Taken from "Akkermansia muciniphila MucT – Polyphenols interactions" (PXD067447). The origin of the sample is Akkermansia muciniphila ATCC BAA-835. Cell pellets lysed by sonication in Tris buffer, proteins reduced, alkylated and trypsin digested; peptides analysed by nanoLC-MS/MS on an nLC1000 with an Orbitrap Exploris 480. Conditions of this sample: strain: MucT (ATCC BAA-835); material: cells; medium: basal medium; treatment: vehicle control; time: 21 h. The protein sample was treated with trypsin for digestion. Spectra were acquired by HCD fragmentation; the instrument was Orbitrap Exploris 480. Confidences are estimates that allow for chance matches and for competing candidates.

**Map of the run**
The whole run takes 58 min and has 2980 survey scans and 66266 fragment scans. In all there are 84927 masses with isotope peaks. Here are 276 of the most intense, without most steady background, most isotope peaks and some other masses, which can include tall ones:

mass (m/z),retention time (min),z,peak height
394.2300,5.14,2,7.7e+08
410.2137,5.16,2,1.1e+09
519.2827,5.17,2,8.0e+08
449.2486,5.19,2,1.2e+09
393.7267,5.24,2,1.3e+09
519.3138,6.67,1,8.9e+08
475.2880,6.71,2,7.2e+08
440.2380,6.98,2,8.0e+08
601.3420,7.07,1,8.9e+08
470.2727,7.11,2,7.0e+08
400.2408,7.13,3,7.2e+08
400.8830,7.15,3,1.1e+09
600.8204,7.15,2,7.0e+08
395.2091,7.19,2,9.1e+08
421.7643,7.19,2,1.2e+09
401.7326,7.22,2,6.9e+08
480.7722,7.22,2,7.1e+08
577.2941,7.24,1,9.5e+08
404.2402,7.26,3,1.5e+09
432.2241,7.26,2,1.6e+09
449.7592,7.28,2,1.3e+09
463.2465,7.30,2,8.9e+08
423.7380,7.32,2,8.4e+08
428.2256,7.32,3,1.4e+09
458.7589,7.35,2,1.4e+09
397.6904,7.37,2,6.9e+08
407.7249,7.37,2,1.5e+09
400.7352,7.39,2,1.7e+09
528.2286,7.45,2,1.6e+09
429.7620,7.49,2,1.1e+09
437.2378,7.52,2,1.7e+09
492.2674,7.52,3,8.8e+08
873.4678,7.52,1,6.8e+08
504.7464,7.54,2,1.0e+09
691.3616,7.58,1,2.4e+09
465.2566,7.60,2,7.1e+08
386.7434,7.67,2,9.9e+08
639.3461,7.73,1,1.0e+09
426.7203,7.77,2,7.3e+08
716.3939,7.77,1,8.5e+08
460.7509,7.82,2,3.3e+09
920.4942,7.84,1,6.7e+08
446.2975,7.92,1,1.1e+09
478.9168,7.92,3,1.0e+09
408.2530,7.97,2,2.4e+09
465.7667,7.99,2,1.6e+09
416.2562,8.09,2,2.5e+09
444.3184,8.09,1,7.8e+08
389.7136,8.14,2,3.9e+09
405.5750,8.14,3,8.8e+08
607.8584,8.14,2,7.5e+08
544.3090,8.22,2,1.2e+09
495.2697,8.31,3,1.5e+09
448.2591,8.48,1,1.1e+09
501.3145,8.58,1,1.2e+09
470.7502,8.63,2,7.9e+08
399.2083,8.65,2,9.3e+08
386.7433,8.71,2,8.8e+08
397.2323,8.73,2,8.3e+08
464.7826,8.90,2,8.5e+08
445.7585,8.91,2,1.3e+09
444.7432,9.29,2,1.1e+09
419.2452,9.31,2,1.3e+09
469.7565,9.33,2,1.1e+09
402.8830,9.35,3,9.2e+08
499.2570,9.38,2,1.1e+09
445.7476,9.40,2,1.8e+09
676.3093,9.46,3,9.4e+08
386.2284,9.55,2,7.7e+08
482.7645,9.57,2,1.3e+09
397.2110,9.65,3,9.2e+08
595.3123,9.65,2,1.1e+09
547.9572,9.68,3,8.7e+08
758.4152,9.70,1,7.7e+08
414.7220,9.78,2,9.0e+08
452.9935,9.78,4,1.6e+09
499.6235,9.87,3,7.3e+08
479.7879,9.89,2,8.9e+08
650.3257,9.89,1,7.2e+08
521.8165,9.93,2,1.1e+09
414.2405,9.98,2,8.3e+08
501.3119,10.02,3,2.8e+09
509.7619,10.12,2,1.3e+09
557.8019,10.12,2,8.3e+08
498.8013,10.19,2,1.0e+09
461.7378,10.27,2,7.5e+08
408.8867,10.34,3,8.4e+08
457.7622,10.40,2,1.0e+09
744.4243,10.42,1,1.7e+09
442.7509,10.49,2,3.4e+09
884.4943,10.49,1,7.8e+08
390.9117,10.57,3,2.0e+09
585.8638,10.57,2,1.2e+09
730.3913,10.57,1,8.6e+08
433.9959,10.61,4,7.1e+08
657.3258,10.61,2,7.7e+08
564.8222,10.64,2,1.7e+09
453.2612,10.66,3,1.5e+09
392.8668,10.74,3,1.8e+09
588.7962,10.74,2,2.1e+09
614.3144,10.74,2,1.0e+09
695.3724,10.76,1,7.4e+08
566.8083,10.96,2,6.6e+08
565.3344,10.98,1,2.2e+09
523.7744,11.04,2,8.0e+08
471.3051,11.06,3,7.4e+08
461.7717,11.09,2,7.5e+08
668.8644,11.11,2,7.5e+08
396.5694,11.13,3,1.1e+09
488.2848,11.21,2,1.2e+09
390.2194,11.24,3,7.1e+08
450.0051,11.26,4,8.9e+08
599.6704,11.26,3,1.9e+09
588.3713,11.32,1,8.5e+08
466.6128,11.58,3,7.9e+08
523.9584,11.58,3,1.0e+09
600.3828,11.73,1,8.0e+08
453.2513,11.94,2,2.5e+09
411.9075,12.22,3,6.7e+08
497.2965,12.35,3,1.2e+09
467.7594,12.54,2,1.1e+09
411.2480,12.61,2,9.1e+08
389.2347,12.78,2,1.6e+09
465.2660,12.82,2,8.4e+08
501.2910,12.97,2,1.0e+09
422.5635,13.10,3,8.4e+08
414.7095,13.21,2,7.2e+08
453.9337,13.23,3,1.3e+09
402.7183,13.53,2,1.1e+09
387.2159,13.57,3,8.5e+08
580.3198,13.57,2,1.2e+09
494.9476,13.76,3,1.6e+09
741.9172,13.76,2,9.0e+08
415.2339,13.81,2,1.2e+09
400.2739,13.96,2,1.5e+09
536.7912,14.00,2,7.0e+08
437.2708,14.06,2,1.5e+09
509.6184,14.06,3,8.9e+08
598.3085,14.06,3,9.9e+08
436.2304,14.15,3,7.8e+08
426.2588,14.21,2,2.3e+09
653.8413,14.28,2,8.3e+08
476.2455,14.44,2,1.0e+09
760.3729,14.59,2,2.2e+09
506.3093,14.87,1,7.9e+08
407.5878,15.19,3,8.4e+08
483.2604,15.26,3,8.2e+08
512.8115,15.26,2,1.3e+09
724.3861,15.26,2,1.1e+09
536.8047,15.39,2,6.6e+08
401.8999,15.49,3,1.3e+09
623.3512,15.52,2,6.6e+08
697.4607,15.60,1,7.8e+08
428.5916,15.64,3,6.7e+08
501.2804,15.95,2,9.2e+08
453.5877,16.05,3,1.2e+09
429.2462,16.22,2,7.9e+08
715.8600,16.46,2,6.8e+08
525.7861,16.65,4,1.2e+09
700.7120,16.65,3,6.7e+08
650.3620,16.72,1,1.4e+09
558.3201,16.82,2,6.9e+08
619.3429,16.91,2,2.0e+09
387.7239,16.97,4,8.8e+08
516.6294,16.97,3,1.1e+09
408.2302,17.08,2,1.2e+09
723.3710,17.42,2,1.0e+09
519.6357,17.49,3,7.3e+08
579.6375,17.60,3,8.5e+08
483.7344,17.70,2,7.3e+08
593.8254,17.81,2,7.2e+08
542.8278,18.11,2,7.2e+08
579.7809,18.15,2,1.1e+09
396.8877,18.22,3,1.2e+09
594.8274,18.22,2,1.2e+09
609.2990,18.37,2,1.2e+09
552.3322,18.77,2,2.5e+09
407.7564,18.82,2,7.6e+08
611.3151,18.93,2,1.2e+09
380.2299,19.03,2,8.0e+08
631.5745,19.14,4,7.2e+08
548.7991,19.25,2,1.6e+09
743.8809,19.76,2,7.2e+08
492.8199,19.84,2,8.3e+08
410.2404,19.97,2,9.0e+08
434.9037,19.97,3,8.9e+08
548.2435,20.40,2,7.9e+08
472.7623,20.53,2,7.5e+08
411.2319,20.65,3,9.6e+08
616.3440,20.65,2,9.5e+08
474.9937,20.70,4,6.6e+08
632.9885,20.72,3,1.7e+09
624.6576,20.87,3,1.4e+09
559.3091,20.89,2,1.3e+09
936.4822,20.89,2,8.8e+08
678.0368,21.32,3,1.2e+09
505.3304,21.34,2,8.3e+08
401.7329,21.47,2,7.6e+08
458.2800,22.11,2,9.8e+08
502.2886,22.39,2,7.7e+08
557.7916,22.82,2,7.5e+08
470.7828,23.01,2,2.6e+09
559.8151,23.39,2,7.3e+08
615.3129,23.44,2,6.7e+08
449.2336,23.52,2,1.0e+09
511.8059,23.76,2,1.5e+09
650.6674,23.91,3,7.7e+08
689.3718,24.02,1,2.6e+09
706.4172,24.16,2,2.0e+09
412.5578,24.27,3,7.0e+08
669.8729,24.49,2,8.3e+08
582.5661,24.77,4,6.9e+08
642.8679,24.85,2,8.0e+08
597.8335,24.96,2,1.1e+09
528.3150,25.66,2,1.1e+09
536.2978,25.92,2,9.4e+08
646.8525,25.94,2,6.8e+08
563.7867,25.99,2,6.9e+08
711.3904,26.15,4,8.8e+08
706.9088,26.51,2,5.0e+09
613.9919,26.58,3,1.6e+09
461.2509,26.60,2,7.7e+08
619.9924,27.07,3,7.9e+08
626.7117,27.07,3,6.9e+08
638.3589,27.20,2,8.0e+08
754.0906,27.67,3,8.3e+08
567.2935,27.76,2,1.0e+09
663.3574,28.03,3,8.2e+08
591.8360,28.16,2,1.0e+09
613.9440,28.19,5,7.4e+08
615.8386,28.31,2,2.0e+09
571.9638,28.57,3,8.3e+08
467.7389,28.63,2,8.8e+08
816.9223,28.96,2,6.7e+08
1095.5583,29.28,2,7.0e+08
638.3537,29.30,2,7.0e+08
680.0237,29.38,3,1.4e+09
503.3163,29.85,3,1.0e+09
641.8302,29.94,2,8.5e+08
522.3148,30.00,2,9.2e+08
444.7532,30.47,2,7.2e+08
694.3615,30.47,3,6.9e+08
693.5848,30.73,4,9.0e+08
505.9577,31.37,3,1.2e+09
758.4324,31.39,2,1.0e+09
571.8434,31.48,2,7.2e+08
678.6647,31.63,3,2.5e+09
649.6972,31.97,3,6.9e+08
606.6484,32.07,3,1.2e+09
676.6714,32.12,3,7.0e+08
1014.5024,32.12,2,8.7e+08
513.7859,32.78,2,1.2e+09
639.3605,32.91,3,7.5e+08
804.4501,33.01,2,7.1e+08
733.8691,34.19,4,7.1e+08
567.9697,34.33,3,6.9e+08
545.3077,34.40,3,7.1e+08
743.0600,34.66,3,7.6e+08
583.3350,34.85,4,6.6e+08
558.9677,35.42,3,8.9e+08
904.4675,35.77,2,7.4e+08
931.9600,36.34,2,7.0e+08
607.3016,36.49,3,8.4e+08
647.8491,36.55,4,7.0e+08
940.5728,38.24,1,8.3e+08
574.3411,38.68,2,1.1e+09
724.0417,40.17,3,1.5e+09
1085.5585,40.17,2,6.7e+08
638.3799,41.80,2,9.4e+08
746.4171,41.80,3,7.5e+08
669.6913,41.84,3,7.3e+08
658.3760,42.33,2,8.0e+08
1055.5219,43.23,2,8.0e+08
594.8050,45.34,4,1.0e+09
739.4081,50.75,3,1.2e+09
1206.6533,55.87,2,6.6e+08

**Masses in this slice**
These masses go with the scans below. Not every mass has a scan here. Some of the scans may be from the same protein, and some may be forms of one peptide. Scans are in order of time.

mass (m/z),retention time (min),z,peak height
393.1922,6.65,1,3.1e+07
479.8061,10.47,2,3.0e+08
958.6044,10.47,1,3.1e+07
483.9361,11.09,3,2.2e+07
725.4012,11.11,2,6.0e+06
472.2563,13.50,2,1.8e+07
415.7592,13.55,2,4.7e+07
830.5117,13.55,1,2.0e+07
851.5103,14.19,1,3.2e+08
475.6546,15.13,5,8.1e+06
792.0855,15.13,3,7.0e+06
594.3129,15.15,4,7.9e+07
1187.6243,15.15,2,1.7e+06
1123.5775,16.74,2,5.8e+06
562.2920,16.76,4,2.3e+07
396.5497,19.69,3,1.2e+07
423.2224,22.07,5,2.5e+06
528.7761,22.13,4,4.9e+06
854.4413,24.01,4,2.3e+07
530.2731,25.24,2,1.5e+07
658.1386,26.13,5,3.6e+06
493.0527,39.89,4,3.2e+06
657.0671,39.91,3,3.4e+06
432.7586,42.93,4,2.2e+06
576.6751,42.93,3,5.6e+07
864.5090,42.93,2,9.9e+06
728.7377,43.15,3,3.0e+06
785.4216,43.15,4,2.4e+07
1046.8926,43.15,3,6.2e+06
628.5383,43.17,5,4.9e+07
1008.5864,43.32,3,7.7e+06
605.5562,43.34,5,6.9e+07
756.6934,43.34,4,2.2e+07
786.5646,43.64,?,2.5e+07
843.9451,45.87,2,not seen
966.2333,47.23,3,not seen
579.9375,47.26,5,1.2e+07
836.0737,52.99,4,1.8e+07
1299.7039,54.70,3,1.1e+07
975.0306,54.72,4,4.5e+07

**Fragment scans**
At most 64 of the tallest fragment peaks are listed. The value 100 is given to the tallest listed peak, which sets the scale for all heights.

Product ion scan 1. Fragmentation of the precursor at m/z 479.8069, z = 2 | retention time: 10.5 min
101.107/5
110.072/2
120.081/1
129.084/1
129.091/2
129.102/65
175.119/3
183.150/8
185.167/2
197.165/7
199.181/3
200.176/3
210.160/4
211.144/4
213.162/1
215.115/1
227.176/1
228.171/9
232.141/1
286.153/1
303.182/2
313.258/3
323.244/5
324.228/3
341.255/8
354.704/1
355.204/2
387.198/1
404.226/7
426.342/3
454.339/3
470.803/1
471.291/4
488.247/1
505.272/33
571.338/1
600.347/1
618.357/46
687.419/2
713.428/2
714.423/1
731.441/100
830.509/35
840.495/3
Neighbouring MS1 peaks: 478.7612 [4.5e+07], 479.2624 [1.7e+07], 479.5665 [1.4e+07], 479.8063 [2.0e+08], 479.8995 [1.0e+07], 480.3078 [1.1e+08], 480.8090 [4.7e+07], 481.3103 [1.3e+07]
Proposed sequence: KVIITTAGR
How sure: high, 99%
From: DNA-directed RNA polymerase subunit beta' (rpoC, B2UQY1)
Peak assignments: 101.11 a1, 175.12 y1, 185.17 internal VI-CO, 199.18 internal II-CO, 200.18 a2, 210.16 b2-H2O, 211.14 b2-NH3, 213.16 internal VI, 215.12 y2-NH3, 227.18 internal II, 228.17 b2, 232.14 y2, 286.15 y3-NH3, 313.26 a3, 323.24 b3-H2O, 324.23 b3-NH3, 341.26 b3, 387.20 y4-NH3, 404.23 y4, 426.34 a4, 454.34 b4, 470.80 prec-H2O^2, 471.29 prec-NH3^2, 488.25 y5-NH3, 505.27 y5, 600.35 y6-H2O, 618.36 y6, 713.43 y7-H2O, 731.44 y7, 830.51 y8

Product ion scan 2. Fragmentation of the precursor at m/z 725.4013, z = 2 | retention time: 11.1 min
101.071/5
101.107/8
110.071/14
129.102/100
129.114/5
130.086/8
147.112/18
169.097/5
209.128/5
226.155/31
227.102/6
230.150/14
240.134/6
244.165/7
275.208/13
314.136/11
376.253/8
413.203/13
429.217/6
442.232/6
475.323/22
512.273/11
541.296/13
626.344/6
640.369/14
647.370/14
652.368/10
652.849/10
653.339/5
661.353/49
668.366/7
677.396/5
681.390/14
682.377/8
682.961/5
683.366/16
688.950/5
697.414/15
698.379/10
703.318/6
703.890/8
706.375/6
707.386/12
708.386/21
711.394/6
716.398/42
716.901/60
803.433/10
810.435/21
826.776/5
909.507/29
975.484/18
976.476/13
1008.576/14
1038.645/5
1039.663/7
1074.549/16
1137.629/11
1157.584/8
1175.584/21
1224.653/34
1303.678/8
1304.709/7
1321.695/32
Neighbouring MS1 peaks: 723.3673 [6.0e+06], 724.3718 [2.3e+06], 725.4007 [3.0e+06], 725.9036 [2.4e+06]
Proposed sequence: KPSEVVYGDVTKK
How sure: high, 99%
From: DNA-directed RNA polymerase subunit beta' (rpoC, B2UQY1)
Peak assignments: 101.11 a1, 129.10 y1-H2O, 130.09 y1-NH3, 147.11 y1, 209.13 b2-NH3, 226.16 b2, 230.15 internal TK, 275.21 y2, 314.14 internal PSE, 376.25 y3, 413.20 internal PSEV, 442.23 b4, 475.32 y4, 512.27 internal PSEVV, 541.30 b5, 640.37 b6, 647.37 y6, 652.85 y12-NH3^2, 661.35 y12^2, 716.40 prec-H2O^2, 716.90 prec-NH3^2, 803.43 b7, 810.44 y7, 909.51 y8, 975.48 b9, 1008.58 y9, 1074.55 b10, 1137.63 y10, 1157.58 b11-H2O, 1175.58 b11, 1224.65 y11, 1303.68 b12, 1321.70 y12

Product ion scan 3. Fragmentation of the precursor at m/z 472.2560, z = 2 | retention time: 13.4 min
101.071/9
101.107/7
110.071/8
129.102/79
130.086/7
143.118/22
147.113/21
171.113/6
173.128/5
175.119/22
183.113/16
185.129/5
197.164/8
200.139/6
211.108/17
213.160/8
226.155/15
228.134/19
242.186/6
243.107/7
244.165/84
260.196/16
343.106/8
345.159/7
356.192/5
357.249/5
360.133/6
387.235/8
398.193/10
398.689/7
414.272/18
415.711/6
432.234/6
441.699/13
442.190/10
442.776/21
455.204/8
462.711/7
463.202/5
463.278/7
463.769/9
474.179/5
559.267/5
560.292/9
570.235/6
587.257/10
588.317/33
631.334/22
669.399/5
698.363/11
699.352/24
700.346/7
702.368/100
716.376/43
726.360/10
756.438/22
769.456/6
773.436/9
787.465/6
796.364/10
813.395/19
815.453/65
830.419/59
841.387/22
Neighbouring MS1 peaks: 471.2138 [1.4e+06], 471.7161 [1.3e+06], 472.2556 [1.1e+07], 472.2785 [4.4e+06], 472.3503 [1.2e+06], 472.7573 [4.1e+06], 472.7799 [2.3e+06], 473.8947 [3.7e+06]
Proposed sequence: LNQC(+71.04)GLPK
How sure: fairly high, 90%
From: DNA-directed RNA polymerase subunit beta' (rpoC, B2UQY1)
Peak assignments: 101.07 Q immonium, 101.11 K immonium, 129.10 y1-H2O, 130.09 y1-NH3, 147.11 y1, 200.14 a2, 211.11 b2-NH3, 226.16 y2-H2O, 228.13 b2, 244.17 y2, 345.16 internal C(+71.04)GL, 356.19 b3, 357.25 y3, 360.13 internal QC(+71.04)G, 414.27 y4, 415.71 y7^2, 474.18 internal NQC(+71.04)G, 559.27 a5, 570.24 b5-NH3, 587.26 b5, 588.32 y5, 699.35 y6-NH3, 700.35 b6, 716.38 y6, 813.40 y7-NH3, 830.42 y7

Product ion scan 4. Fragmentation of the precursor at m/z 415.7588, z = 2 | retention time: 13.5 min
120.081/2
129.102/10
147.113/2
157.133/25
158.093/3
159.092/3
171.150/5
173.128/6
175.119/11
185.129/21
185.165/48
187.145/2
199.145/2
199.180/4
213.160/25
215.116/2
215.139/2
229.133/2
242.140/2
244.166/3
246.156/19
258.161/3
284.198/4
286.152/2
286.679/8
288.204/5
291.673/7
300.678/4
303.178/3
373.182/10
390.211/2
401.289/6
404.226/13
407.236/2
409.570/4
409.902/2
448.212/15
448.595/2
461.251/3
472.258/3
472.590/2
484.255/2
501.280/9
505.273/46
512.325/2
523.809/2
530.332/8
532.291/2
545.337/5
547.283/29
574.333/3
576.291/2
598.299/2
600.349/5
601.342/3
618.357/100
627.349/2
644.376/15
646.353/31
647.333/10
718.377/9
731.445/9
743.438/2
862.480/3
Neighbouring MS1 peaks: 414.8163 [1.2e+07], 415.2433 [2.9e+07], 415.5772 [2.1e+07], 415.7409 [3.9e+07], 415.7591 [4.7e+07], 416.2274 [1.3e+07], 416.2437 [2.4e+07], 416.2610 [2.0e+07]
Relative to scan 1, this peptide measures about 128.10 Da lighter. Recurring here: that scan's y1, y4, y5, y6 and y7. Shifted by that mass: scan 1's b3 to 213.16 (b2 here).
Proposed sequence: VIITTAGR
How sure: high, 99%
From: DNA-directed RNA polymerase subunit beta' (rpoC, B2UQY1)
Peak assignments: 158.09 y1-NH3, 175.12 y1, 185.17 a2, 187.15 internal IT-CO, 213.16 b2, 215.12 y2-NH3, 215.14 internal IT, 286.15 y3-NH3, 300.68 y6-H2O^2, 303.18 y3, 404.23 y4, 505.27 y5, 600.35 y6-H2O, 618.36 y6, 731.45 y7
Likely co-fragmented peptide: RTDKVNELLR [z=3] - 288.20 y2, 373.18 b3, 401.29 y3, 501.28 b4, 530.33 y4, 644.38 y5, 743.44 y6

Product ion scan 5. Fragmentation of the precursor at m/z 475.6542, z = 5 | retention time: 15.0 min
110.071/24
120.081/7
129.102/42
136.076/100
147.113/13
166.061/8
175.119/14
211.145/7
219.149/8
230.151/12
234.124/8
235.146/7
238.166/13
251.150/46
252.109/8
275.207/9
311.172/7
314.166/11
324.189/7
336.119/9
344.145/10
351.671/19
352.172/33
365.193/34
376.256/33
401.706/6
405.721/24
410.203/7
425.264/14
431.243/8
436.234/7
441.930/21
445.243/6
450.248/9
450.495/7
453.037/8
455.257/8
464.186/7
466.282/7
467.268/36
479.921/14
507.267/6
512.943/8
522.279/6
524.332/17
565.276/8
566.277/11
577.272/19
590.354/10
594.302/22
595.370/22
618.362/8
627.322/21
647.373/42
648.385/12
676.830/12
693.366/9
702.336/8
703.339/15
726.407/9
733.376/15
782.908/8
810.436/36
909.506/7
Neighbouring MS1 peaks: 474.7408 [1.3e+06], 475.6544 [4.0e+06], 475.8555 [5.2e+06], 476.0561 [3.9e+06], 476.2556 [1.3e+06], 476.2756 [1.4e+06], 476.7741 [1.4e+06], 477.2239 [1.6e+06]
Compared with scan 2, this peptide measures about 924.45 Da heavier. Recurring here: scan 2's y1, y2, y3, y6, y7 and y8.
Proposed sequence: LHNPDYGKKPSEVVYGDVTKK
How sure: high, 99%
From: DNA-directed RNA polymerase subunit beta' (rpoC, B2UQY1)
Peak assignments: 110.07 H immonium, 129.10 y1-H2O, 136.08 Y immonium, 147.11 y1, 230.15 internal TK, 238.17 y4^2, 251.15 b2, 252.11 internal HN, 275.21 y2, 324.19 y6^2, 336.12 internal DYG, 365.19 b3, 376.26 y3, 405.72 y7^2, 453.04 y20^5, 455.26 y8^2, 464.19 internal HNPD, 522.28 b14^3, 577.27 b5, 590.35 y5, 647.37 y6, 733.38 b13^2, 782.91 b14^2, 810.44 y7, 909.51 y8

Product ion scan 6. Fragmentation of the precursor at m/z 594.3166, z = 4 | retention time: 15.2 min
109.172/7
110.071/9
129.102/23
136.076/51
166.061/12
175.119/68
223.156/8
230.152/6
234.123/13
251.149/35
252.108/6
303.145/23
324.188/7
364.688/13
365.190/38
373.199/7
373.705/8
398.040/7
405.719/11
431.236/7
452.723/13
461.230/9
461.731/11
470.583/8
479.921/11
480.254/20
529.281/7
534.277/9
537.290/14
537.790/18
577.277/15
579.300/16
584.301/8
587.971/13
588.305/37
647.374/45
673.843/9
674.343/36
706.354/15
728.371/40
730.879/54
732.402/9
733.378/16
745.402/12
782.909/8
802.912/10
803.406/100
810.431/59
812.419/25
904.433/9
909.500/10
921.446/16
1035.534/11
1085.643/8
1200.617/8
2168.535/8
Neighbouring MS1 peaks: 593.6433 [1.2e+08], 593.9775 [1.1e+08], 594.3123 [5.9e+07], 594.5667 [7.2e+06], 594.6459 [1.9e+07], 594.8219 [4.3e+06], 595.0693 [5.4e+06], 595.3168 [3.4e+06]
Same neutral mass as scan 5, in a different charge state and at about the same time. Shared peaks include that scan's b5, b13^2, b14^2, y6, y6^2, y7, y7^2 and y8.
Proposed sequence: LHNPDYGKKPSEVVYGDVTKK
How sure: fairly high, 90%
From: DNA-directed RNA polymerase subunit beta' (rpoC, B2UQY1)
Peak assignments: 110.07 H immonium, 129.10 y1-H2O, 136.08 Y immonium, 223.16 a2, 251.15 b2, 324.19 y6^2, 365.19 b3, 405.72 y7^2, 577.28 b5, 647.37 y6, 733.38 b13^2, 782.91 b14^2, 810.43 y7, 909.50 y8, 1035.53 b9-H2O

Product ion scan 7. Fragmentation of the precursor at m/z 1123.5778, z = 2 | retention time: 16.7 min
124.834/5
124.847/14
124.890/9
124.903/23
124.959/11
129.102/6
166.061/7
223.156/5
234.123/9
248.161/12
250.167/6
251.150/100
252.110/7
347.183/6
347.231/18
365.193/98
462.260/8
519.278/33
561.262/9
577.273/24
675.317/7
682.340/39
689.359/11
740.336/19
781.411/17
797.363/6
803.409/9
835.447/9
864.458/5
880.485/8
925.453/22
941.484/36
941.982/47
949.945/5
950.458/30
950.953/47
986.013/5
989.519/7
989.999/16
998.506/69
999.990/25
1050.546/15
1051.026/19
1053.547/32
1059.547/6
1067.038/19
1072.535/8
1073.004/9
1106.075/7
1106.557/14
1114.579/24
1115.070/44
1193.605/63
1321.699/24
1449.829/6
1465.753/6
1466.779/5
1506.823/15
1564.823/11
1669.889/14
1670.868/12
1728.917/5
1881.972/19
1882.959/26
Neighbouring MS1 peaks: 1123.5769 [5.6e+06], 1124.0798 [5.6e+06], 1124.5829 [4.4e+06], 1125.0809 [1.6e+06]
Compared with scan 5, the neutral mass is about 128.09 Da lighter. Recurring here: scan 5's b2, b3 and b5. Shifted by that mass: scan 5's y3 to 248.16 (y2 here), y5 to 462.26 (y4 here), y6 to 519.28 (y5 here), y7 to 682.34 (y6 here), y8 to 781.41 (y7 here).
Proposed sequence: LHNPDYGKKPSEVVYGDVTK
How sure: high, 99%
From: DNA-directed RNA polymerase subunit beta' (rpoC, B2UQY1)
Peak assignments: 129.10 y1-H2O, 223.16 a2, 248.16 y2, 251.15 b2, 252.11 internal HN, 347.18 b3-H2O, 347.23 y3, 365.19 b3, 462.26 y4, 519.28 y5, 577.27 b5, 682.34 y6, 689.36 internal PDYGKK, 740.34 b6, 781.41 y7, 797.36 b7, 835.45 y15^2, 880.49 y8, 925.45 b8, 941.48 y17^2, 941.98 y17^2 M+1, 950.46 b17^2, 950.95 b17^2 M+1, 990.00 y18-NH3^2, 998.51 y18^2, 999.99 b18^2, 1053.55 b9, 1067.04 y19^2, 1114.58 prec-H2O^2, 1115.07 prec-NH3^2, 1193.61 y11, 1321.70 y12, 1465.75 b13, 1506.82 y14, 1564.82 b14, 1669.89 y15, 1881.97 y17, 1882.96 y17 M+1

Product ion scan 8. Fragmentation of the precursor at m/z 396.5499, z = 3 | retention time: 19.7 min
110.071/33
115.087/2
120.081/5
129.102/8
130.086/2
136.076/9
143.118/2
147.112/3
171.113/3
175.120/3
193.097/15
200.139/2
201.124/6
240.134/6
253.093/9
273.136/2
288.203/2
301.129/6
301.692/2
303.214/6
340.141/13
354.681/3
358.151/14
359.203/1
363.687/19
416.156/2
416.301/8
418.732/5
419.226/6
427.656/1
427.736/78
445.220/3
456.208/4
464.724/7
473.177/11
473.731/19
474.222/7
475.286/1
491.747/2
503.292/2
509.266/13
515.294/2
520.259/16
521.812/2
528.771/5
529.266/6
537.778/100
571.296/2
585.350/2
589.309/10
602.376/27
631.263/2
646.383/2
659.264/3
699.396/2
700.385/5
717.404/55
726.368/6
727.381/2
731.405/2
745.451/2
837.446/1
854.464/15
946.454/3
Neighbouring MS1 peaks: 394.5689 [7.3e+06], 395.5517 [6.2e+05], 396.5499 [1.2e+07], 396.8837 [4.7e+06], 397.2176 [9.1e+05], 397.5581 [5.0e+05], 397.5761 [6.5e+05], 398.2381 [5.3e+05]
Proposed sequence: unidentified

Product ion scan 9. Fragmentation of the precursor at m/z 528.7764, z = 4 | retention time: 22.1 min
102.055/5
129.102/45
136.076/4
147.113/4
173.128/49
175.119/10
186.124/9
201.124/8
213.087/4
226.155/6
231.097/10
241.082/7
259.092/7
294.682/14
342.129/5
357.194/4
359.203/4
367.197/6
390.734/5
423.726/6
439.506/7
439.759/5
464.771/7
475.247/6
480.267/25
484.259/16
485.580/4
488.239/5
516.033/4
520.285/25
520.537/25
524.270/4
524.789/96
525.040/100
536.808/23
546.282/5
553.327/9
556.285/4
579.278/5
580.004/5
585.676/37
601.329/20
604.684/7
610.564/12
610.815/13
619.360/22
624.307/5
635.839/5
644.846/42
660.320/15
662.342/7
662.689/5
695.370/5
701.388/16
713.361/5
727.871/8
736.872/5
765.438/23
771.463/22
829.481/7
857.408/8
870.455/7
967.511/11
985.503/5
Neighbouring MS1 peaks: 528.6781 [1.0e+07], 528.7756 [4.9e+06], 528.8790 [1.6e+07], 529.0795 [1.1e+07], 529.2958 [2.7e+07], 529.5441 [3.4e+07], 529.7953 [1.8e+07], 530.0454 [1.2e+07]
Proposed sequence: KIGYHDWIRLHNPDYGK
How sure: fairly high, 90%
From: DNA-directed RNA polymerase subunit beta' (rpoC, B2UQY1)
Peak assignments: 129.10 y1-H2O, 136.08 Y immonium, 147.11 y1, 186.12 y2-H2O, 367.20 y3, 524.27 prec-H2O^4, 579.28 y5, 624.31 y15^3, 701.39 b11-H2O^2
Likely co-fragmented peptide: SLAERVQESGKPMKMPPLNAYHR [z=5] - 175.12 y1, 201.12 b2, 546.28 y4, 660.32 y5, 870.46 y7, 967.51 y8

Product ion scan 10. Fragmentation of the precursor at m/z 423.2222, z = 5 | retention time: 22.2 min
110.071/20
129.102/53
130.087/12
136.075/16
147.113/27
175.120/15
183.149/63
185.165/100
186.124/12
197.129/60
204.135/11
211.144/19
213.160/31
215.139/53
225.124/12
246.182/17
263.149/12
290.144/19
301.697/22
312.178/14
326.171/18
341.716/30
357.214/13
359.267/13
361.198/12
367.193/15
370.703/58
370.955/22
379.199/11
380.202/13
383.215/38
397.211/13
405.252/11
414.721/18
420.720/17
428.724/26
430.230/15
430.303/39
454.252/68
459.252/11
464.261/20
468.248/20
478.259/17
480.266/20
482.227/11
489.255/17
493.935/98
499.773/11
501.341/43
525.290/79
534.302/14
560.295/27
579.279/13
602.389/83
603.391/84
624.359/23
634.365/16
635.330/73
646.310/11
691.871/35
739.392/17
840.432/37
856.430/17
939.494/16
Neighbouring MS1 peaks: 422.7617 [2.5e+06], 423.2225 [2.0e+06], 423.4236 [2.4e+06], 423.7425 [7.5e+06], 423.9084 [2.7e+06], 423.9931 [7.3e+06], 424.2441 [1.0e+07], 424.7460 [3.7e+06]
Proposed sequence: KIGYHDWIRLHNPDYGK
How sure: fairly high, 90%
From: DNA-directed RNA polymerase subunit beta' (rpoC, B2UQY1)
Peak assignments: 110.07 H immonium, 129.10 y1-H2O, 130.09 y1-NH3, 136.08 Y immonium, 147.11 y1, 186.12 y2-H2O, 204.14 y2, 290.14 y5^2, 482.23 y4, 579.28 y5
Likely co-fragmented peptide: VLPISDKVTDVAAAHR [z=4] - 175.12 y1, 213.16 b2, 312.18 y2, 383.22 y3, 454.25 y4, 525.29 y5, 624.36 y6, 739.39 y7, 840.43 y8

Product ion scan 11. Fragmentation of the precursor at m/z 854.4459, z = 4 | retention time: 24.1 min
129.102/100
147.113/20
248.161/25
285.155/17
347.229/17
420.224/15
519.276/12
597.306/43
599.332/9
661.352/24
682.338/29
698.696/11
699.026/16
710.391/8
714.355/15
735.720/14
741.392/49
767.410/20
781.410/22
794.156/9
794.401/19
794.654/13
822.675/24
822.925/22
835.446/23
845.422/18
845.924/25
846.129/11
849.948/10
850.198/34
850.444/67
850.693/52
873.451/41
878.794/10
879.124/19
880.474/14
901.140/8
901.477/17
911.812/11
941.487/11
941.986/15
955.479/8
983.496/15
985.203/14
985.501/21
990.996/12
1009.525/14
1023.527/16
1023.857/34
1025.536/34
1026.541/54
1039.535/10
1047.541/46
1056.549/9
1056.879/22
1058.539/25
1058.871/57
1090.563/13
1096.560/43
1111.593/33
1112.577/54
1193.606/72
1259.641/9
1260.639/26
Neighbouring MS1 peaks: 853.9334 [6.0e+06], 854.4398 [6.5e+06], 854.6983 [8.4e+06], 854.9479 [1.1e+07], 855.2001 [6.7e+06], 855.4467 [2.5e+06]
Relative to scan 7, the neutral mass is about 1168.61 Da heavier. Shared peaks include scan 7's y3, y5, y6, y7, y8, y11, y15^2 and y17^2.
Proposed sequence: KIGYHDWIRLHNPDYGKKPSEVVYGDVTK
How sure: high, 99%
From: DNA-directed RNA polymerase subunit beta' (rpoC, B2UQY1)
Peak assignments: 129.10 y1-H2O, 147.11 y1, 248.16 y2, 347.23 y3, 519.28 y5, 597.31 y11^2, 599.33 b5, 661.35 y12^2, 682.34 y6, 698.70 b17^3, 699.03 b17^3 M+1, 710.39 b11^2, 714.36 b6, 741.39 b18^3, 767.41 b12^2, 781.41 y7, 794.16 y27^4, 794.40 y27^4 M+1, 794.65 y27^4 M+2, 835.45 y15^2, 849.95 prec-H2O^4, 850.20 prec-NH3^4, 850.44 prec-NH3^4 M+1, 850.69 prec-NH3^4 M+2, 873.45 b14^2, 878.79 b22^3, 879.12 b22^3 M+1, 880.47 y8, 901.14 y23^3, 901.48 y23^3 M+1, 911.81 b23^3, 941.49 y17^2, 941.99 y17^2 M+1, 983.50 b16^2, 1009.53 y9, 1023.53 b26^3, 1023.86 b26^3 M+1, 1039.54 y26^3, 1047.54 b17^2, 1056.55 b27^3, 1056.88 b27^3 M+1, 1058.54 y27^3, 1058.87 y27^3 M+1, 1096.56 y10, 1111.59 b18^2, 1193.61 y11, 1259.64 b21-NH3^2

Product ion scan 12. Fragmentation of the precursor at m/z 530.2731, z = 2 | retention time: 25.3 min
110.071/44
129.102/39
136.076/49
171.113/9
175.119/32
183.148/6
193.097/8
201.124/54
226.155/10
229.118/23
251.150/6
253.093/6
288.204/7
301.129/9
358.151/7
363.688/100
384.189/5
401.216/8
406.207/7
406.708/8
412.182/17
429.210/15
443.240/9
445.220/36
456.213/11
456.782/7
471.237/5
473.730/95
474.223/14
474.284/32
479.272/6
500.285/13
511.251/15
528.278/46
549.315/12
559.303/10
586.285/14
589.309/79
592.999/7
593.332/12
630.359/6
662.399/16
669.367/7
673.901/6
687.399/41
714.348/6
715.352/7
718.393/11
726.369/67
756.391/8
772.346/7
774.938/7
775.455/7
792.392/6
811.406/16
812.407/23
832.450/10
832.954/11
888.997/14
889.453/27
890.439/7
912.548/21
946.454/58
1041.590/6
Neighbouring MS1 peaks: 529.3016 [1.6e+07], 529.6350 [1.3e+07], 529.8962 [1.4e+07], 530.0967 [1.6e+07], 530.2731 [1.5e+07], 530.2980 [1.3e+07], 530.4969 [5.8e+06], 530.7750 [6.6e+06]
Proposed sequence: IGYHDWIR
How sure: high, 99%
From: DNA-directed RNA polymerase subunit beta' (rpoC, B2UQY1)
Peak assignments: 110.07 H immonium, 136.08 Y immonium, 171.11 b2, 175.12 y1, 253.09 internal HD, 288.20 y2, 301.13 internal YH, 358.15 internal GYH, 363.69 y5^2, 443.24 a4, 445.22 y6^2, 471.24 b4, 473.73 y7^2, 474.28 y3, 589.31 y4, 726.37 y5, 772.35 b6, 946.45 y7
Likely co-fragmented peptide: KGENVIDILDLHEKEPKPVRGMK [z=5] - 429.21 b4, 528.28 b5, 687.40 y6, 756.39 b7, 912.55 y8, 1041.59 y9

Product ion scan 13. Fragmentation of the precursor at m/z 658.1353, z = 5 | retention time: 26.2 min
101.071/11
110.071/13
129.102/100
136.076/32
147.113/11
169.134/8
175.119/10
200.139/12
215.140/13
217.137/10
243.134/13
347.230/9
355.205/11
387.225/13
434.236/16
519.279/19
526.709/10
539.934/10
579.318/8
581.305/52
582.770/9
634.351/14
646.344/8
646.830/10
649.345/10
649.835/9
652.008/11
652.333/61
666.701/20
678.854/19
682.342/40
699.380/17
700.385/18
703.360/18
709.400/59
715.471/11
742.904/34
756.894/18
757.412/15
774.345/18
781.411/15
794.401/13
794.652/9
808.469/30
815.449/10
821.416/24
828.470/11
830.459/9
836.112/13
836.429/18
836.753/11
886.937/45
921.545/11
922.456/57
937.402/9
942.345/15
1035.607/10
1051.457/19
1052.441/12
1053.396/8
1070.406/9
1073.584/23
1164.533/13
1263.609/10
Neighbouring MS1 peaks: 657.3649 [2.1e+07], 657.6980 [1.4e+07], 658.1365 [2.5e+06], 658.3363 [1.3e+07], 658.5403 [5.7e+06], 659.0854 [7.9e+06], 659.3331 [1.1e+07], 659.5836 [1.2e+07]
Against scan 11, this peptide measures about 128.11 Da lighter. The peaks in common include scan 11's y1, y3, y5, y6 and y7. Shifted by that mass, divided by the ion's charge: that scan's b11^2 to 646.34 (b10^2 here), b12^2 to 703.36 (b11^2 here).
Proposed sequence: IGYHDWIRLHNPDYGKKPSEVVYGDVTK
How sure: fairly high, 90%
From: DNA-directed RNA polymerase subunit beta' (rpoC, B2UQY1)
Peak assignments: 110.07 H immonium, 129.10 y1-H2O, 136.08 Y immonium, 147.11 y1, 347.23 y3, 519.28 y5, 539.93 b13^3, 646.34 b10^2, 682.34 y6, 703.36 b11^2, 781.41 y7

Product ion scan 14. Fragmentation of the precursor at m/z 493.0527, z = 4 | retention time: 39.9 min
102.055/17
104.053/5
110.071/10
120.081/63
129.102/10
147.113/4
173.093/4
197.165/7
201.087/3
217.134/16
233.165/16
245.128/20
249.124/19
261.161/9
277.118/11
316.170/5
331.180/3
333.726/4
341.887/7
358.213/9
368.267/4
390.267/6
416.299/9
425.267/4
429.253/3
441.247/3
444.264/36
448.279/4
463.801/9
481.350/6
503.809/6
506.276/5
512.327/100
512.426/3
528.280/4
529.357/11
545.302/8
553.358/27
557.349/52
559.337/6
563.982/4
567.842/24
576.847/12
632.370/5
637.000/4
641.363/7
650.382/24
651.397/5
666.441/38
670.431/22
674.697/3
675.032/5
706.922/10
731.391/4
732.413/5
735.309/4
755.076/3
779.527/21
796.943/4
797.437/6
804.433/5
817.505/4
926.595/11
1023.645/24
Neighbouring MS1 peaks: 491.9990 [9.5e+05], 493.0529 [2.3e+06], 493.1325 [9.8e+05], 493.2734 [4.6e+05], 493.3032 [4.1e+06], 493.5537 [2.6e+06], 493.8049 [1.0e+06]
Proposed sequence: KMALILFEPFIIHRLK
How sure: high, 99%
From: DNA-directed RNA polymerase subunit beta' (rpoC, B2UQY1)
Peak assignments: 102.06 E immonium, 104.05 M immonium, 110.07 H immonium, 120.08 F immonium, 129.10 y1-H2O, 147.11 y1, 217.13 internal PF-CO, 233.17 internal LF-CO, 245.13 internal PF, 249.12 internal FE-CO, 261.16 internal LF, 277.12 internal FE, 316.17 internal MAL, 331.18 b3, 333.73 y5^2, 341.89 y8^3, 358.21 internal PFI, 390.27 y6^2, 416.30 y3, 429.25 internal MALI, 444.26 b4, 463.80 y7^2, 503.81 y8-NH3^2, 512.33 y8^2, 529.36 a5, 553.36 y4, 557.35 b5, 567.84 y9-H2O^2, 576.85 y9^2, 650.38 y10^2, 666.44 y5, 670.43 b6, 706.92 y11^2, 779.53 y6, 817.51 b7, 926.60 y7, 1023.65 y8

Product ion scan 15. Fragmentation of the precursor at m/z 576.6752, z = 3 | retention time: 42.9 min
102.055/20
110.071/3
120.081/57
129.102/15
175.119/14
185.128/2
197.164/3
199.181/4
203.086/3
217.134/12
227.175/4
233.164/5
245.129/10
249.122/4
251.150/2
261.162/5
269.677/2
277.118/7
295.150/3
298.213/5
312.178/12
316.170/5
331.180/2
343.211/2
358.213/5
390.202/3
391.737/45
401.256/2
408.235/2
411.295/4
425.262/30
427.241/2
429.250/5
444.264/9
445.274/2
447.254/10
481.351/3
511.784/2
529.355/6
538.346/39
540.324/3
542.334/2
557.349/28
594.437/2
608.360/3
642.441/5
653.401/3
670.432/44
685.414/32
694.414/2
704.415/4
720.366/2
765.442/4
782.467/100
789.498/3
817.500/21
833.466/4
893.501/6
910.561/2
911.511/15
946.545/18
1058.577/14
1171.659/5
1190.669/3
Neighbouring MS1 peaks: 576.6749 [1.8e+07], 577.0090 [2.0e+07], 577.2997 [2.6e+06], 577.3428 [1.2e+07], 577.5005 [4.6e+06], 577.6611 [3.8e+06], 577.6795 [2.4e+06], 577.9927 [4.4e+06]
Against scan 14, the neutral mass is about 241.18 Da lighter. Recurring here: scan 14's b3, b4, b5, b6 and b7. Moved by the same mass, divided by the ion's charge: scan 14's y3 to 175.12 (y1 here), y4 to 312.18 (y2 here), y5 to 425.26 (y3 here), y6 to 538.35 (y4 here), y6^2 to 269.68 (y4^2 here).
Proposed sequence: KMALILFEPFIIHR
How sure: high, 99%
From: DNA-directed RNA polymerase subunit beta' (rpoC, B2UQY1)
Peak assignments: 102.06 E immonium, 110.07 H immonium, 120.08 F immonium, 175.12 y1, 185.13 internal AL, 199.18 internal LI-CO, 203.09 internal MA, 217.13 internal PF-CO, 227.18 internal LI, 245.13 internal PF, 249.12 internal FE-CO, 251.15 internal IH, 261.16 y4-NH3^2, 269.68 y4^2, 277.12 internal FE, 295.15 y2-NH3, 298.21 internal ALI, 312.18 y2, 316.17 internal MAL, 331.18 b3, 343.21 y5^2, 358.21 internal PFI, 390.20 internal LFE, 391.74 y6^2, 408.24 y3-NH3, 411.30 internal ALIL, 425.26 y3, 427.24 b4-NH3, 429.25 internal MALI, 444.26 b4, 447.25 y7-H2O^2, 529.36 a5, 538.35 y4, 540.32 b5-NH3, 557.35 b5, 642.44 a6, 653.40 b6-NH3, 670.43 b6, 685.41 y5, 765.44 y6-NH3, 782.47 y6, 817.50 b7, 893.50 y7-H2O, 911.51 y7, 946.55 b8, 1058.58 y8, 1171.66 y9, 1190.67 b10

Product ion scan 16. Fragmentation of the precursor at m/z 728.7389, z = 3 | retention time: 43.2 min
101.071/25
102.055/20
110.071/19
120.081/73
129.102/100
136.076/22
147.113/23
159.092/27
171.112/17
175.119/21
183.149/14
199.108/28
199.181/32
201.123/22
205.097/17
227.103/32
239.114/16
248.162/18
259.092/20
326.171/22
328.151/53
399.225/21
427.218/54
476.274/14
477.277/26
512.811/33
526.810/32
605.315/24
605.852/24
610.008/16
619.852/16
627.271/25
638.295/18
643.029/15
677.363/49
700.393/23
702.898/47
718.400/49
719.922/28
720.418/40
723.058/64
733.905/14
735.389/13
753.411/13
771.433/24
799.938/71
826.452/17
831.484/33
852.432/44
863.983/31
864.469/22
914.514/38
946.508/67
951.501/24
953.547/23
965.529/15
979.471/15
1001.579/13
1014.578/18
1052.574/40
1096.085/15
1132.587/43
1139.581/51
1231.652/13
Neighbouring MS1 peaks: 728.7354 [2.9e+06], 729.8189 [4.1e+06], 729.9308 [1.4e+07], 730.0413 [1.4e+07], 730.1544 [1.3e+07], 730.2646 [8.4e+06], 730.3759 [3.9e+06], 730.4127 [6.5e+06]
Proposed sequence: LIDRKTPEVWDILEEVTK
How sure: high, 99%
From: DNA-directed RNA polymerase subunit beta' (rpoC, B2UQY1)
Peak assignments: 102.06 E immonium, 129.10 y1-H2O, 147.11 y1, 159.09 W immonium, 199.18 a2, 248.16 y2, 326.17 internal PEV, 328.15 internal TPE, 427.22 internal TPEV, 476.27 y4, 477.28 b8^2, 526.81 b9^2, 605.32 y5, 619.85 b10^2, 677.36 b11^2, 700.39 y6-H2O, 718.40 y6, 723.06 prec-NH3^3, 733.91 b12^2, 831.48 y7, 946.51 y8, 953.55 b8, 1132.59 y9, 1231.65 y10

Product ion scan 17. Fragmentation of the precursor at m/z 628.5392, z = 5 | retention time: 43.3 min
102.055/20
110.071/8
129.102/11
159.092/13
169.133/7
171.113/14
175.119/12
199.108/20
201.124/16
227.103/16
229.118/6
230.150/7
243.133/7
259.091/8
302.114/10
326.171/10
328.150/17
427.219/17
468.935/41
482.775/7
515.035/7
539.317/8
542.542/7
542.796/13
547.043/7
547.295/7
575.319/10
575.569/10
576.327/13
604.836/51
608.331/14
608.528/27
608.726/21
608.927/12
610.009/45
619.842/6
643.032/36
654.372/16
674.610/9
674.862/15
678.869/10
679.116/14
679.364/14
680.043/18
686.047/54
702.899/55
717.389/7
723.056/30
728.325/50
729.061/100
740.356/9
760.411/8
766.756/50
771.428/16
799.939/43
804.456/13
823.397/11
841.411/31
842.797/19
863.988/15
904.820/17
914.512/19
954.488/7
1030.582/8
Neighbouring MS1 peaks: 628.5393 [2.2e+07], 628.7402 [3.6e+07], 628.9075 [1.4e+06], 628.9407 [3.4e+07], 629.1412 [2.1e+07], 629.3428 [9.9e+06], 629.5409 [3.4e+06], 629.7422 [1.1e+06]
Proposed sequence: TPEVWDILEEVTKGHPVMLNRAPTLHR
How sure: high, 99%
From: DNA-directed RNA polymerase subunit beta' (rpoC, B2UQY1)
Peak assignments: 102.06 E immonium, 110.07 H immonium, 159.09 W immonium, 171.11 a2, 175.12 y1, 199.11 b2, 201.12 internal VT, 227.10 internal PE, 229.12 internal EV, 230.15 internal TK, 243.13 internal LE, 259.09 internal EE, 302.11 internal WD, 326.17 internal PEV, 328.15 b3, 427.22 b4, 468.94 y12^3, 482.78 y8^2, 539.32 y9^2, 576.33 y15^3, 604.84 y10^2, 608.33 y26^5, 608.53 y26^5 M+1, 608.73 y26^5 M+2, 608.93 y26^5 M+3, 610.01 y16^3, 643.03 y17^3, 654.37 y11^2, 686.05 y18^3, 702.90 y12^2, 728.33 b6, 729.06 y19^3, 766.76 y20^3, 771.43 y13^2, 799.94 y14^2, 804.46 y21^3, 823.40 b7-H2O, 841.41 b7, 842.80 y22^3, 863.99 y15^2, 904.82 y23^3, 914.51 y16^2, 954.49 b8

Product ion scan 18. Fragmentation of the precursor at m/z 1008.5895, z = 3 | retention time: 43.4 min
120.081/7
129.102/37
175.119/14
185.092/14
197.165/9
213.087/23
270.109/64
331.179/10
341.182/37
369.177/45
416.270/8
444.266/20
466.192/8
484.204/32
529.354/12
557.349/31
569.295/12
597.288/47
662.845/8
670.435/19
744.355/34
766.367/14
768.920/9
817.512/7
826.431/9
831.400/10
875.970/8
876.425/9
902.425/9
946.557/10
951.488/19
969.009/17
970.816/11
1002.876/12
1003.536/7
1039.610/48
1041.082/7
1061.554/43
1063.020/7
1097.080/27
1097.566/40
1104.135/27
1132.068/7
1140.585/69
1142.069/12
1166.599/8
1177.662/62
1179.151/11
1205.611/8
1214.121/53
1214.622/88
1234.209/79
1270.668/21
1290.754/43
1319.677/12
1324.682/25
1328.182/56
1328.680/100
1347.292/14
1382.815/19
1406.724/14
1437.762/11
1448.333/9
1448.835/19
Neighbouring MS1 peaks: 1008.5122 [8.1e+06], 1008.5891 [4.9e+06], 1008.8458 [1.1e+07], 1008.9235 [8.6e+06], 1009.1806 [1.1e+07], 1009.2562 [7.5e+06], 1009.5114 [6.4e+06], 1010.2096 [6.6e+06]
Compared with scan 14, this peptide measures about 1054.56 Da heavier. The peaks in common include scan 14's b3, b4, b5, b6 and b7. Shifted by that mass, divided by the ion's charge: that scan's y8^2 to 1039.61 (y17^2 here), y9^2 to 1104.14 (y18^2 here), y10^2 to 1177.66 (y19^2 here), y11^2 to 1234.21 (y20^2 here).
Proposed sequence: KMALILFEPFIIHRLKELGYVHTVR
How sure: fairly high, 90%
From: DNA-directed RNA polymerase subunit beta' (rpoC, B2UQY1)
Peak assignments: 120.08 F immonium, 175.12 y1, 331.18 b3, 416.27 a4, 444.27 b4, 529.35 a5, 557.35 b5, 670.44 b6, 817.51 b7, 946.56 b8, 1039.61 y17^2, 1104.14 y18^2, 1177.66 y19^2, 1234.21 y20^2, 1290.75 y21^2, 1347.29 y22^2, 1382.82 y23^2, 1448.33 y24^2, 1448.84 y24^2 M+1
Likely co-fragmented peptide: DPGVDLFSAGQWVDVIGTSKGKGFQGAMR [z=3] - 213.09 b2, 270.11 b3, 369.18 b4, 484.20 b5, 597.29 b6, 744.36 b7, 766.37 y7, 902.43 b9, 951.49 y9, 1324.68 y13, 1437.76 y14

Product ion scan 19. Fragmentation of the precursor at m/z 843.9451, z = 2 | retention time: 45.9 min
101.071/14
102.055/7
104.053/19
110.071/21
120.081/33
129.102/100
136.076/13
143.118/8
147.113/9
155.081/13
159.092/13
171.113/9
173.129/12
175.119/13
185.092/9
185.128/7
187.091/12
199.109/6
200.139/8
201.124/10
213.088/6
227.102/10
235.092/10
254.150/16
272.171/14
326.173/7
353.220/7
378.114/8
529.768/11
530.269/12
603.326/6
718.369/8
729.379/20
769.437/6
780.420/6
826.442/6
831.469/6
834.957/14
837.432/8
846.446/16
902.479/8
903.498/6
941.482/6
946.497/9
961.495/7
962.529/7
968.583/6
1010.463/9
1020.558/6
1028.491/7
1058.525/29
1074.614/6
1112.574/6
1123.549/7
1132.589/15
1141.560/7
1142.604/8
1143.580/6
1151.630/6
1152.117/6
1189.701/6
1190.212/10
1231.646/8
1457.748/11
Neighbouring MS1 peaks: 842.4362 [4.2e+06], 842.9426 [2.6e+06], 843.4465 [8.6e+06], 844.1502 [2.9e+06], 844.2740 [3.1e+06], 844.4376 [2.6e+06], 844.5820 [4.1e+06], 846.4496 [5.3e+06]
Against scan 16, the neutral mass is about 497.32 Da lighter. Shared peaks include that scan's y1, y7, y8, y9 and y10.
Proposed sequence: KTPEVWDILEEVTK
How sure: fairly high, 90%
From: DNA-directed RNA polymerase subunit beta' (rpoC, B2UQY1)
Peak assignments: 102.06 E immonium, 129.10 y1-H2O, 147.11 y1, 159.09 W immonium, 729.38 y12^2, 831.47 y7, 834.96 prec-H2O^2, 946.50 y8, 1132.59 y9, 1231.65 y10, 1457.75 y12

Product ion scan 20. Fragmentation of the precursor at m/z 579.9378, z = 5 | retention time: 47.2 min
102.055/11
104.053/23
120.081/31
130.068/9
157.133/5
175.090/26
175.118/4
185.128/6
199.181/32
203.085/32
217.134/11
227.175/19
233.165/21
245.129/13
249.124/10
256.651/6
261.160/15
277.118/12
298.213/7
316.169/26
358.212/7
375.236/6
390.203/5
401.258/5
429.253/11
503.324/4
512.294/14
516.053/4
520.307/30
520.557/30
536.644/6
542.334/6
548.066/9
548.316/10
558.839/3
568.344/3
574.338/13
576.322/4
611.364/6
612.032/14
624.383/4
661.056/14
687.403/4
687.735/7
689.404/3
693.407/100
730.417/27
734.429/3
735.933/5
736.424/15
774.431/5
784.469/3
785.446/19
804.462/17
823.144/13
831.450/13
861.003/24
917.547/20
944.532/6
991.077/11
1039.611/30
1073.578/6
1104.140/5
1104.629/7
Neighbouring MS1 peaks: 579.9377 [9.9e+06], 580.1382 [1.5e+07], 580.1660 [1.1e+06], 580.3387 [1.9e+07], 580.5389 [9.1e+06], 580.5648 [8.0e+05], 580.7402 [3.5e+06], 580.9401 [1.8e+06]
Relative to scan 18, the neutral mass is about 128.09 Da lighter. Shared peaks include that scan's y1 and y17^2. Moved by the same mass: scan 18's b3 to 203.09 (b2 here), b4 to 316.17 (b3 here), b5 to 429.25 (b4 here), b6 to 542.33 (b5 here), b7 to 689.40 (b6 here).
Proposed sequence: MALILFEPFIIHRLKELGYVHTVR
How sure: high, 99%
From: DNA-directed RNA polymerase subunit beta' (rpoC, B2UQY1)
Peak assignments: 102.06 E immonium, 104.05 M immonium, 120.08 F immonium, 157.13 internal AL-CO, 175.09 a2, 175.12 y1, 185.13 internal AL, 199.18 internal LI-CO, 203.09 b2, 217.13 internal PF-CO, 227.18 internal LI, 233.17 internal LF-CO, 245.13 internal PF, 249.12 internal FE-CO, 256.65 y4^2, 261.16 internal LF, 277.12 internal FE, 298.21 internal ALI, 316.17 b3, 358.21 y3-NH3, 375.24 y3, 390.20 internal LFE, 401.26 a4, 429.25 b4, 512.29 y4, 536.64 y13^3, 542.33 b5, 574.34 y14^3, 611.36 y5, 612.03 y15^3, 661.06 y16^3, 689.40 b6, 693.41 y17^3, 735.93 y12^2, 736.42 y18^3, 774.43 y6, 785.45 y19^3, 804.46 y13^2, 823.14 y20^3, 831.45 y7, 861.00 y14^2, 917.55 y15^2, 944.53 y8, 991.08 y16^2, 1039.61 y17^2, 1073.58 y9

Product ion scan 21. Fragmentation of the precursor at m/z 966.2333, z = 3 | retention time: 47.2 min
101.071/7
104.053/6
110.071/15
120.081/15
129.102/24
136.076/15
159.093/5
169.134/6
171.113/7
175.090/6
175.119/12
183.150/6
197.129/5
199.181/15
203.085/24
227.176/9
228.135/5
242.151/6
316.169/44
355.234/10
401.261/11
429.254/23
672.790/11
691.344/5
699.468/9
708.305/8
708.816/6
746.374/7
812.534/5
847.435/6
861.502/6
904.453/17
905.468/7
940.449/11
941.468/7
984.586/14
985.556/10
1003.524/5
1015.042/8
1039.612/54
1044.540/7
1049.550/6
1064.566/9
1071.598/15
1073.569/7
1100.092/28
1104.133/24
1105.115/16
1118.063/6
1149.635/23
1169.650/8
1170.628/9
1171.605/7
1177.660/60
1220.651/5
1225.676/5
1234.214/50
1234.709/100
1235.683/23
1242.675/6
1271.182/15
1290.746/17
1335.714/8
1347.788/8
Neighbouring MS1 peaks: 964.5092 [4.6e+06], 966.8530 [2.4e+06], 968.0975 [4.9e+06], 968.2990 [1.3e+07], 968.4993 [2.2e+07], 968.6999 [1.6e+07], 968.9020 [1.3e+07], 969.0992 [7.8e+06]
Proposed sequence: MALILFEPFIIHRLKELGYVHTVR as its M+1 isotope
How sure: fairly high, 90%
From: DNA-directed RNA polymerase subunit beta' (rpoC, B2UQY1)
Peak assignments: 104.05 M immonium, 110.07 H immonium, 120.08 F immonium, 136.08 Y immonium, 171.11 internal LG, 175.09 a2, 175.12 y1, 199.18 internal LI-CO, 203.09 b2, 227.18 internal LI, 316.17 b3, 401.26 a4, 429.25 b4, 1039.61 y17^2, 1073.57 y9, 1104.13 y18^2, 1177.66 y19^2, 1234.21 y20^2, 1234.71 y20^2 M+1, 1290.75 y21^2

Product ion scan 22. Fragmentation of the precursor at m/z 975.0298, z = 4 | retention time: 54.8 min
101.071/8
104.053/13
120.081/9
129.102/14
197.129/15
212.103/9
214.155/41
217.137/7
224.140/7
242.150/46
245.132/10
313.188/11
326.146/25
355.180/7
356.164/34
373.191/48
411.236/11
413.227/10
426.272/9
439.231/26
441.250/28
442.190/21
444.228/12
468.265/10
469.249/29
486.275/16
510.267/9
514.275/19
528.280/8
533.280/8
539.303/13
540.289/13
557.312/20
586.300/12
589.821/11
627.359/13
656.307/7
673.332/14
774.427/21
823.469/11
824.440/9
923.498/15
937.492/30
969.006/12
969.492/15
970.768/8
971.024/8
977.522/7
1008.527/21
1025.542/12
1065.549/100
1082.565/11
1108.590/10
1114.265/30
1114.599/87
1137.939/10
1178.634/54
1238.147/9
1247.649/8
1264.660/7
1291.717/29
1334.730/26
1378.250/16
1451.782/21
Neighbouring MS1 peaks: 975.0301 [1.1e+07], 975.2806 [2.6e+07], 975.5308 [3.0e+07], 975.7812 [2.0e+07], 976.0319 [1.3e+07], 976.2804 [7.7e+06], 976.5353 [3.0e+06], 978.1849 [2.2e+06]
Proposed sequence: QLMLAPNNIFSPASGKPIATPTQDIILGAYFLTHTR
How sure: high, 99%
From: DNA-directed RNA polymerase subunit beta' (rpoC, B2UQY1)
Peak assignments: 101.07 a1, 104.05 M immonium, 120.08 F immonium, 212.10 internal PN, 214.16 a2, 217.14 internal LM-CO, 224.14 b2-H2O, 242.15 b2, 245.13 internal LM, 326.15 internal PNN, 355.18 b3-H2O, 356.16 b3-NH3, 373.19 b3, 413.23 y3, 439.23 internal PNNI, 441.25 internal PASGK, 468.27 b4-H2O, 469.25 y7^2, 486.28 b4, 514.28 y4, 533.28 y9^2, 539.30 b5-H2O, 540.29 b5-NH3, 557.31 b5, 586.30 internal PNNIF, 589.82 y10^2, 627.36 y5, 673.33 internal PNNIFS, 774.43 y6, 923.50 y16^2, 937.49 y7, 970.77 prec-NH3^4, 971.02 prec-NH3^4 M+1, 977.52 b9-H2O, 1008.53 y8, 1065.55 y9, 1114.27 y31^3, 1114.60 y31^3 M+1, 1137.94 y32^3, 1178.63 y10, 1238.15 b24-H2O^2, 1291.72 y11, 1334.73 y25^2, 1378.25 y26^2, 1451.78 y27^2

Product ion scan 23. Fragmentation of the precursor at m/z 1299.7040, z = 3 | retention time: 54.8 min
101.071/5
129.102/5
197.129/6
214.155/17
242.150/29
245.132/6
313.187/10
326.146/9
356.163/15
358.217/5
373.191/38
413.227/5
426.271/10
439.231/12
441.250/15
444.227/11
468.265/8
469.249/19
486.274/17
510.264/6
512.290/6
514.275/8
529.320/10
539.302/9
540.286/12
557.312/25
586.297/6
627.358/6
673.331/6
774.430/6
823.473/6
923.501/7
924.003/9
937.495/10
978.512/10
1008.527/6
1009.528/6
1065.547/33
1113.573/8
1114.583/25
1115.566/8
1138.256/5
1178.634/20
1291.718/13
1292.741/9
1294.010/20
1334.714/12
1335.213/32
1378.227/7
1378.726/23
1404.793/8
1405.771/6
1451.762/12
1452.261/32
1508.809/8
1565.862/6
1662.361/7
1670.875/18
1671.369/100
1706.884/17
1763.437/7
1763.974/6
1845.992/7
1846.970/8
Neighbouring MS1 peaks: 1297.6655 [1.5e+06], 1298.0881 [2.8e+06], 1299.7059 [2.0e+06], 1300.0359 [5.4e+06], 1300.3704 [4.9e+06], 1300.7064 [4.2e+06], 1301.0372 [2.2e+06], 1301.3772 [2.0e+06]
The same neutral mass as scan 22, at another charge and at about the same time. Recurring here: that scan's y8, y9, y10, y11, y16^2, y25^2, y26^2 and y27^2.
Proposed sequence: QLMLAPNNIFSPASGKPIATPTQDIILGAYFLTHTR
How sure: high, 99%
From: DNA-directed RNA polymerase subunit beta' (rpoC, B2UQY1)
Peak assignments: 101.07 a1, 214.16 a2, 242.15 b2, 245.13 internal LM, 326.15 internal PNN, 356.16 b3-NH3, 358.22 internal LML, 373.19 b3, 413.23 y3, 439.23 internal PNNI, 468.27 b4-H2O, 469.25 y7^2, 486.27 b4, 514.28 y4, 529.32 a5, 539.30 b5-H2O, 540.29 b5-NH3, 557.31 b5, 586.30 internal PNNIF, 627.36 y5, 673.33 internal PNNIFS, 774.43 y6, 923.50 y16^2, 924.00 y16^2 M+1, 937.50 y7, 978.51 b9-NH3, 1008.53 y8, 1009.53 y18^2, 1065.55 y9, 1178.63 y10, 1291.72 y11, 1294.01 prec-NH3^3, 1334.71 y25^2, 1335.21 y25^2 M+1, 1378.23 y26^2, 1378.73 y26^2 M+1, 1404.79 y12, 1451.76 y27^2, 1452.26 y27^2 M+1, 1662.36 y31-NH3^2, 1670.88 y31^2, 1845.99 y16

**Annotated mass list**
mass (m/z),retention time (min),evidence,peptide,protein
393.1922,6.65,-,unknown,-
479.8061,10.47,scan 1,KVIITTAGR,rpoC
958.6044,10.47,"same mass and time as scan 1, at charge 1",KVIITTAGR,rpoC
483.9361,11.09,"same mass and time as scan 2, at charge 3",KPSEVVYGDVTKK,rpoC
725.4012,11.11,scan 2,KPSEVVYGDVTKK,rpoC
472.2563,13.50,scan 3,LNQC(+71.04)GLPK,rpoC
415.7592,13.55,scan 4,VIITTAGR,rpoC
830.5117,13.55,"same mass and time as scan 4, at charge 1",VIITTAGR,rpoC
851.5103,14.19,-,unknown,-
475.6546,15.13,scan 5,LHNPDYGKKPSEVVYGDVTKK,rpoC
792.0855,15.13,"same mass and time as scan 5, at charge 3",LHNPDYGKKPSEVVYGDVTKK,rpoC
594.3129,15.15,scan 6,LHNPDYGKKPSEVVYGDVTKK,rpoC
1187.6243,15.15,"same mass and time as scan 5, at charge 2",LHNPDYGKKPSEVVYGDVTKK,rpoC
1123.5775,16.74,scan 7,LHNPDYGKKPSEVVYGDVTK,rpoC
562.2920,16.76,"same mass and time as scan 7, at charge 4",LHNPDYGKKPSEVVYGDVTK,rpoC
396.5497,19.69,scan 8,unknown,-
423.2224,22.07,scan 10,KIGYHDWIRLHNPDYGK,rpoC
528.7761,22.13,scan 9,KIGYHDWIRLHNPDYGK,rpoC
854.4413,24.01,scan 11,KIGYHDWIRLHNPDYGKKPSEVVYGDVTK,rpoC
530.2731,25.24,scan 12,IGYHDWIR,rpoC
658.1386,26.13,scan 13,IGYHDWIRLHNPDYGKKPSEVVYGDVTK,rpoC
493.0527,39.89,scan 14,KMALILFEPFIIHRLK,rpoC
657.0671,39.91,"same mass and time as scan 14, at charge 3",KMALILFEPFIIHRLK,rpoC
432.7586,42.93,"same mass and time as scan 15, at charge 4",KMALILFEPFIIHR,rpoC
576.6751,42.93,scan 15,KMALILFEPFIIHR,rpoC
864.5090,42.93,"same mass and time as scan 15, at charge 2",KMALILFEPFIIHR,rpoC
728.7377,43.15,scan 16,LIDRKTPEVWDILEEVTK,rpoC
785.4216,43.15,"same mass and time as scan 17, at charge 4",TPEVWDILEEVTKGHPVMLNRAPTLHR,rpoC
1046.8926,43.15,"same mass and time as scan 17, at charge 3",TPEVWDILEEVTKGHPVMLNRAPTLHR,rpoC
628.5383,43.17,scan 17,TPEVWDILEEVTKGHPVMLNRAPTLHR,rpoC
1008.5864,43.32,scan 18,KMALILFEPFIIHRLKELGYVHTVR,rpoC
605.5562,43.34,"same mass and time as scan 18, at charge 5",KMALILFEPFIIHRLKELGYVHTVR,rpoC
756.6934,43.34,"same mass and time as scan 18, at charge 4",KMALILFEPFIIHRLKELGYVHTVR,rpoC
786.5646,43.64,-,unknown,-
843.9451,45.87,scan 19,KTPEVWDILEEVTK,rpoC
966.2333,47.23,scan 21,MALILFEPFIIHRLKELGYVHTVR as its M+1 isotope,rpoC
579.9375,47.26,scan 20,MALILFEPFIIHRLKELGYVHTVR,rpoC
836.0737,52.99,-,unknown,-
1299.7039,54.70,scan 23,QLMLAPNNIFSPASGKPIATPTQDIILGAYFLTHTR,rpoC
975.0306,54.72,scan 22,QLMLAPNNIFSPASGKPIATPTQDIILGAYFLTHTR,rpoC

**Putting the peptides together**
- Scans 1, 2, 3, 4, 5, 6, 7, 9, 10, 11, 12, 13, 14, 15, 16, 17, 18, 19, 20, 21, 22 and 23: 18 peptides of DNA-directed RNA polymerase subunit beta' (rpoC, B2UQY1). These scans cover residues 367-399, 404-435, 486-521 and 552-589 of its 1398 residues.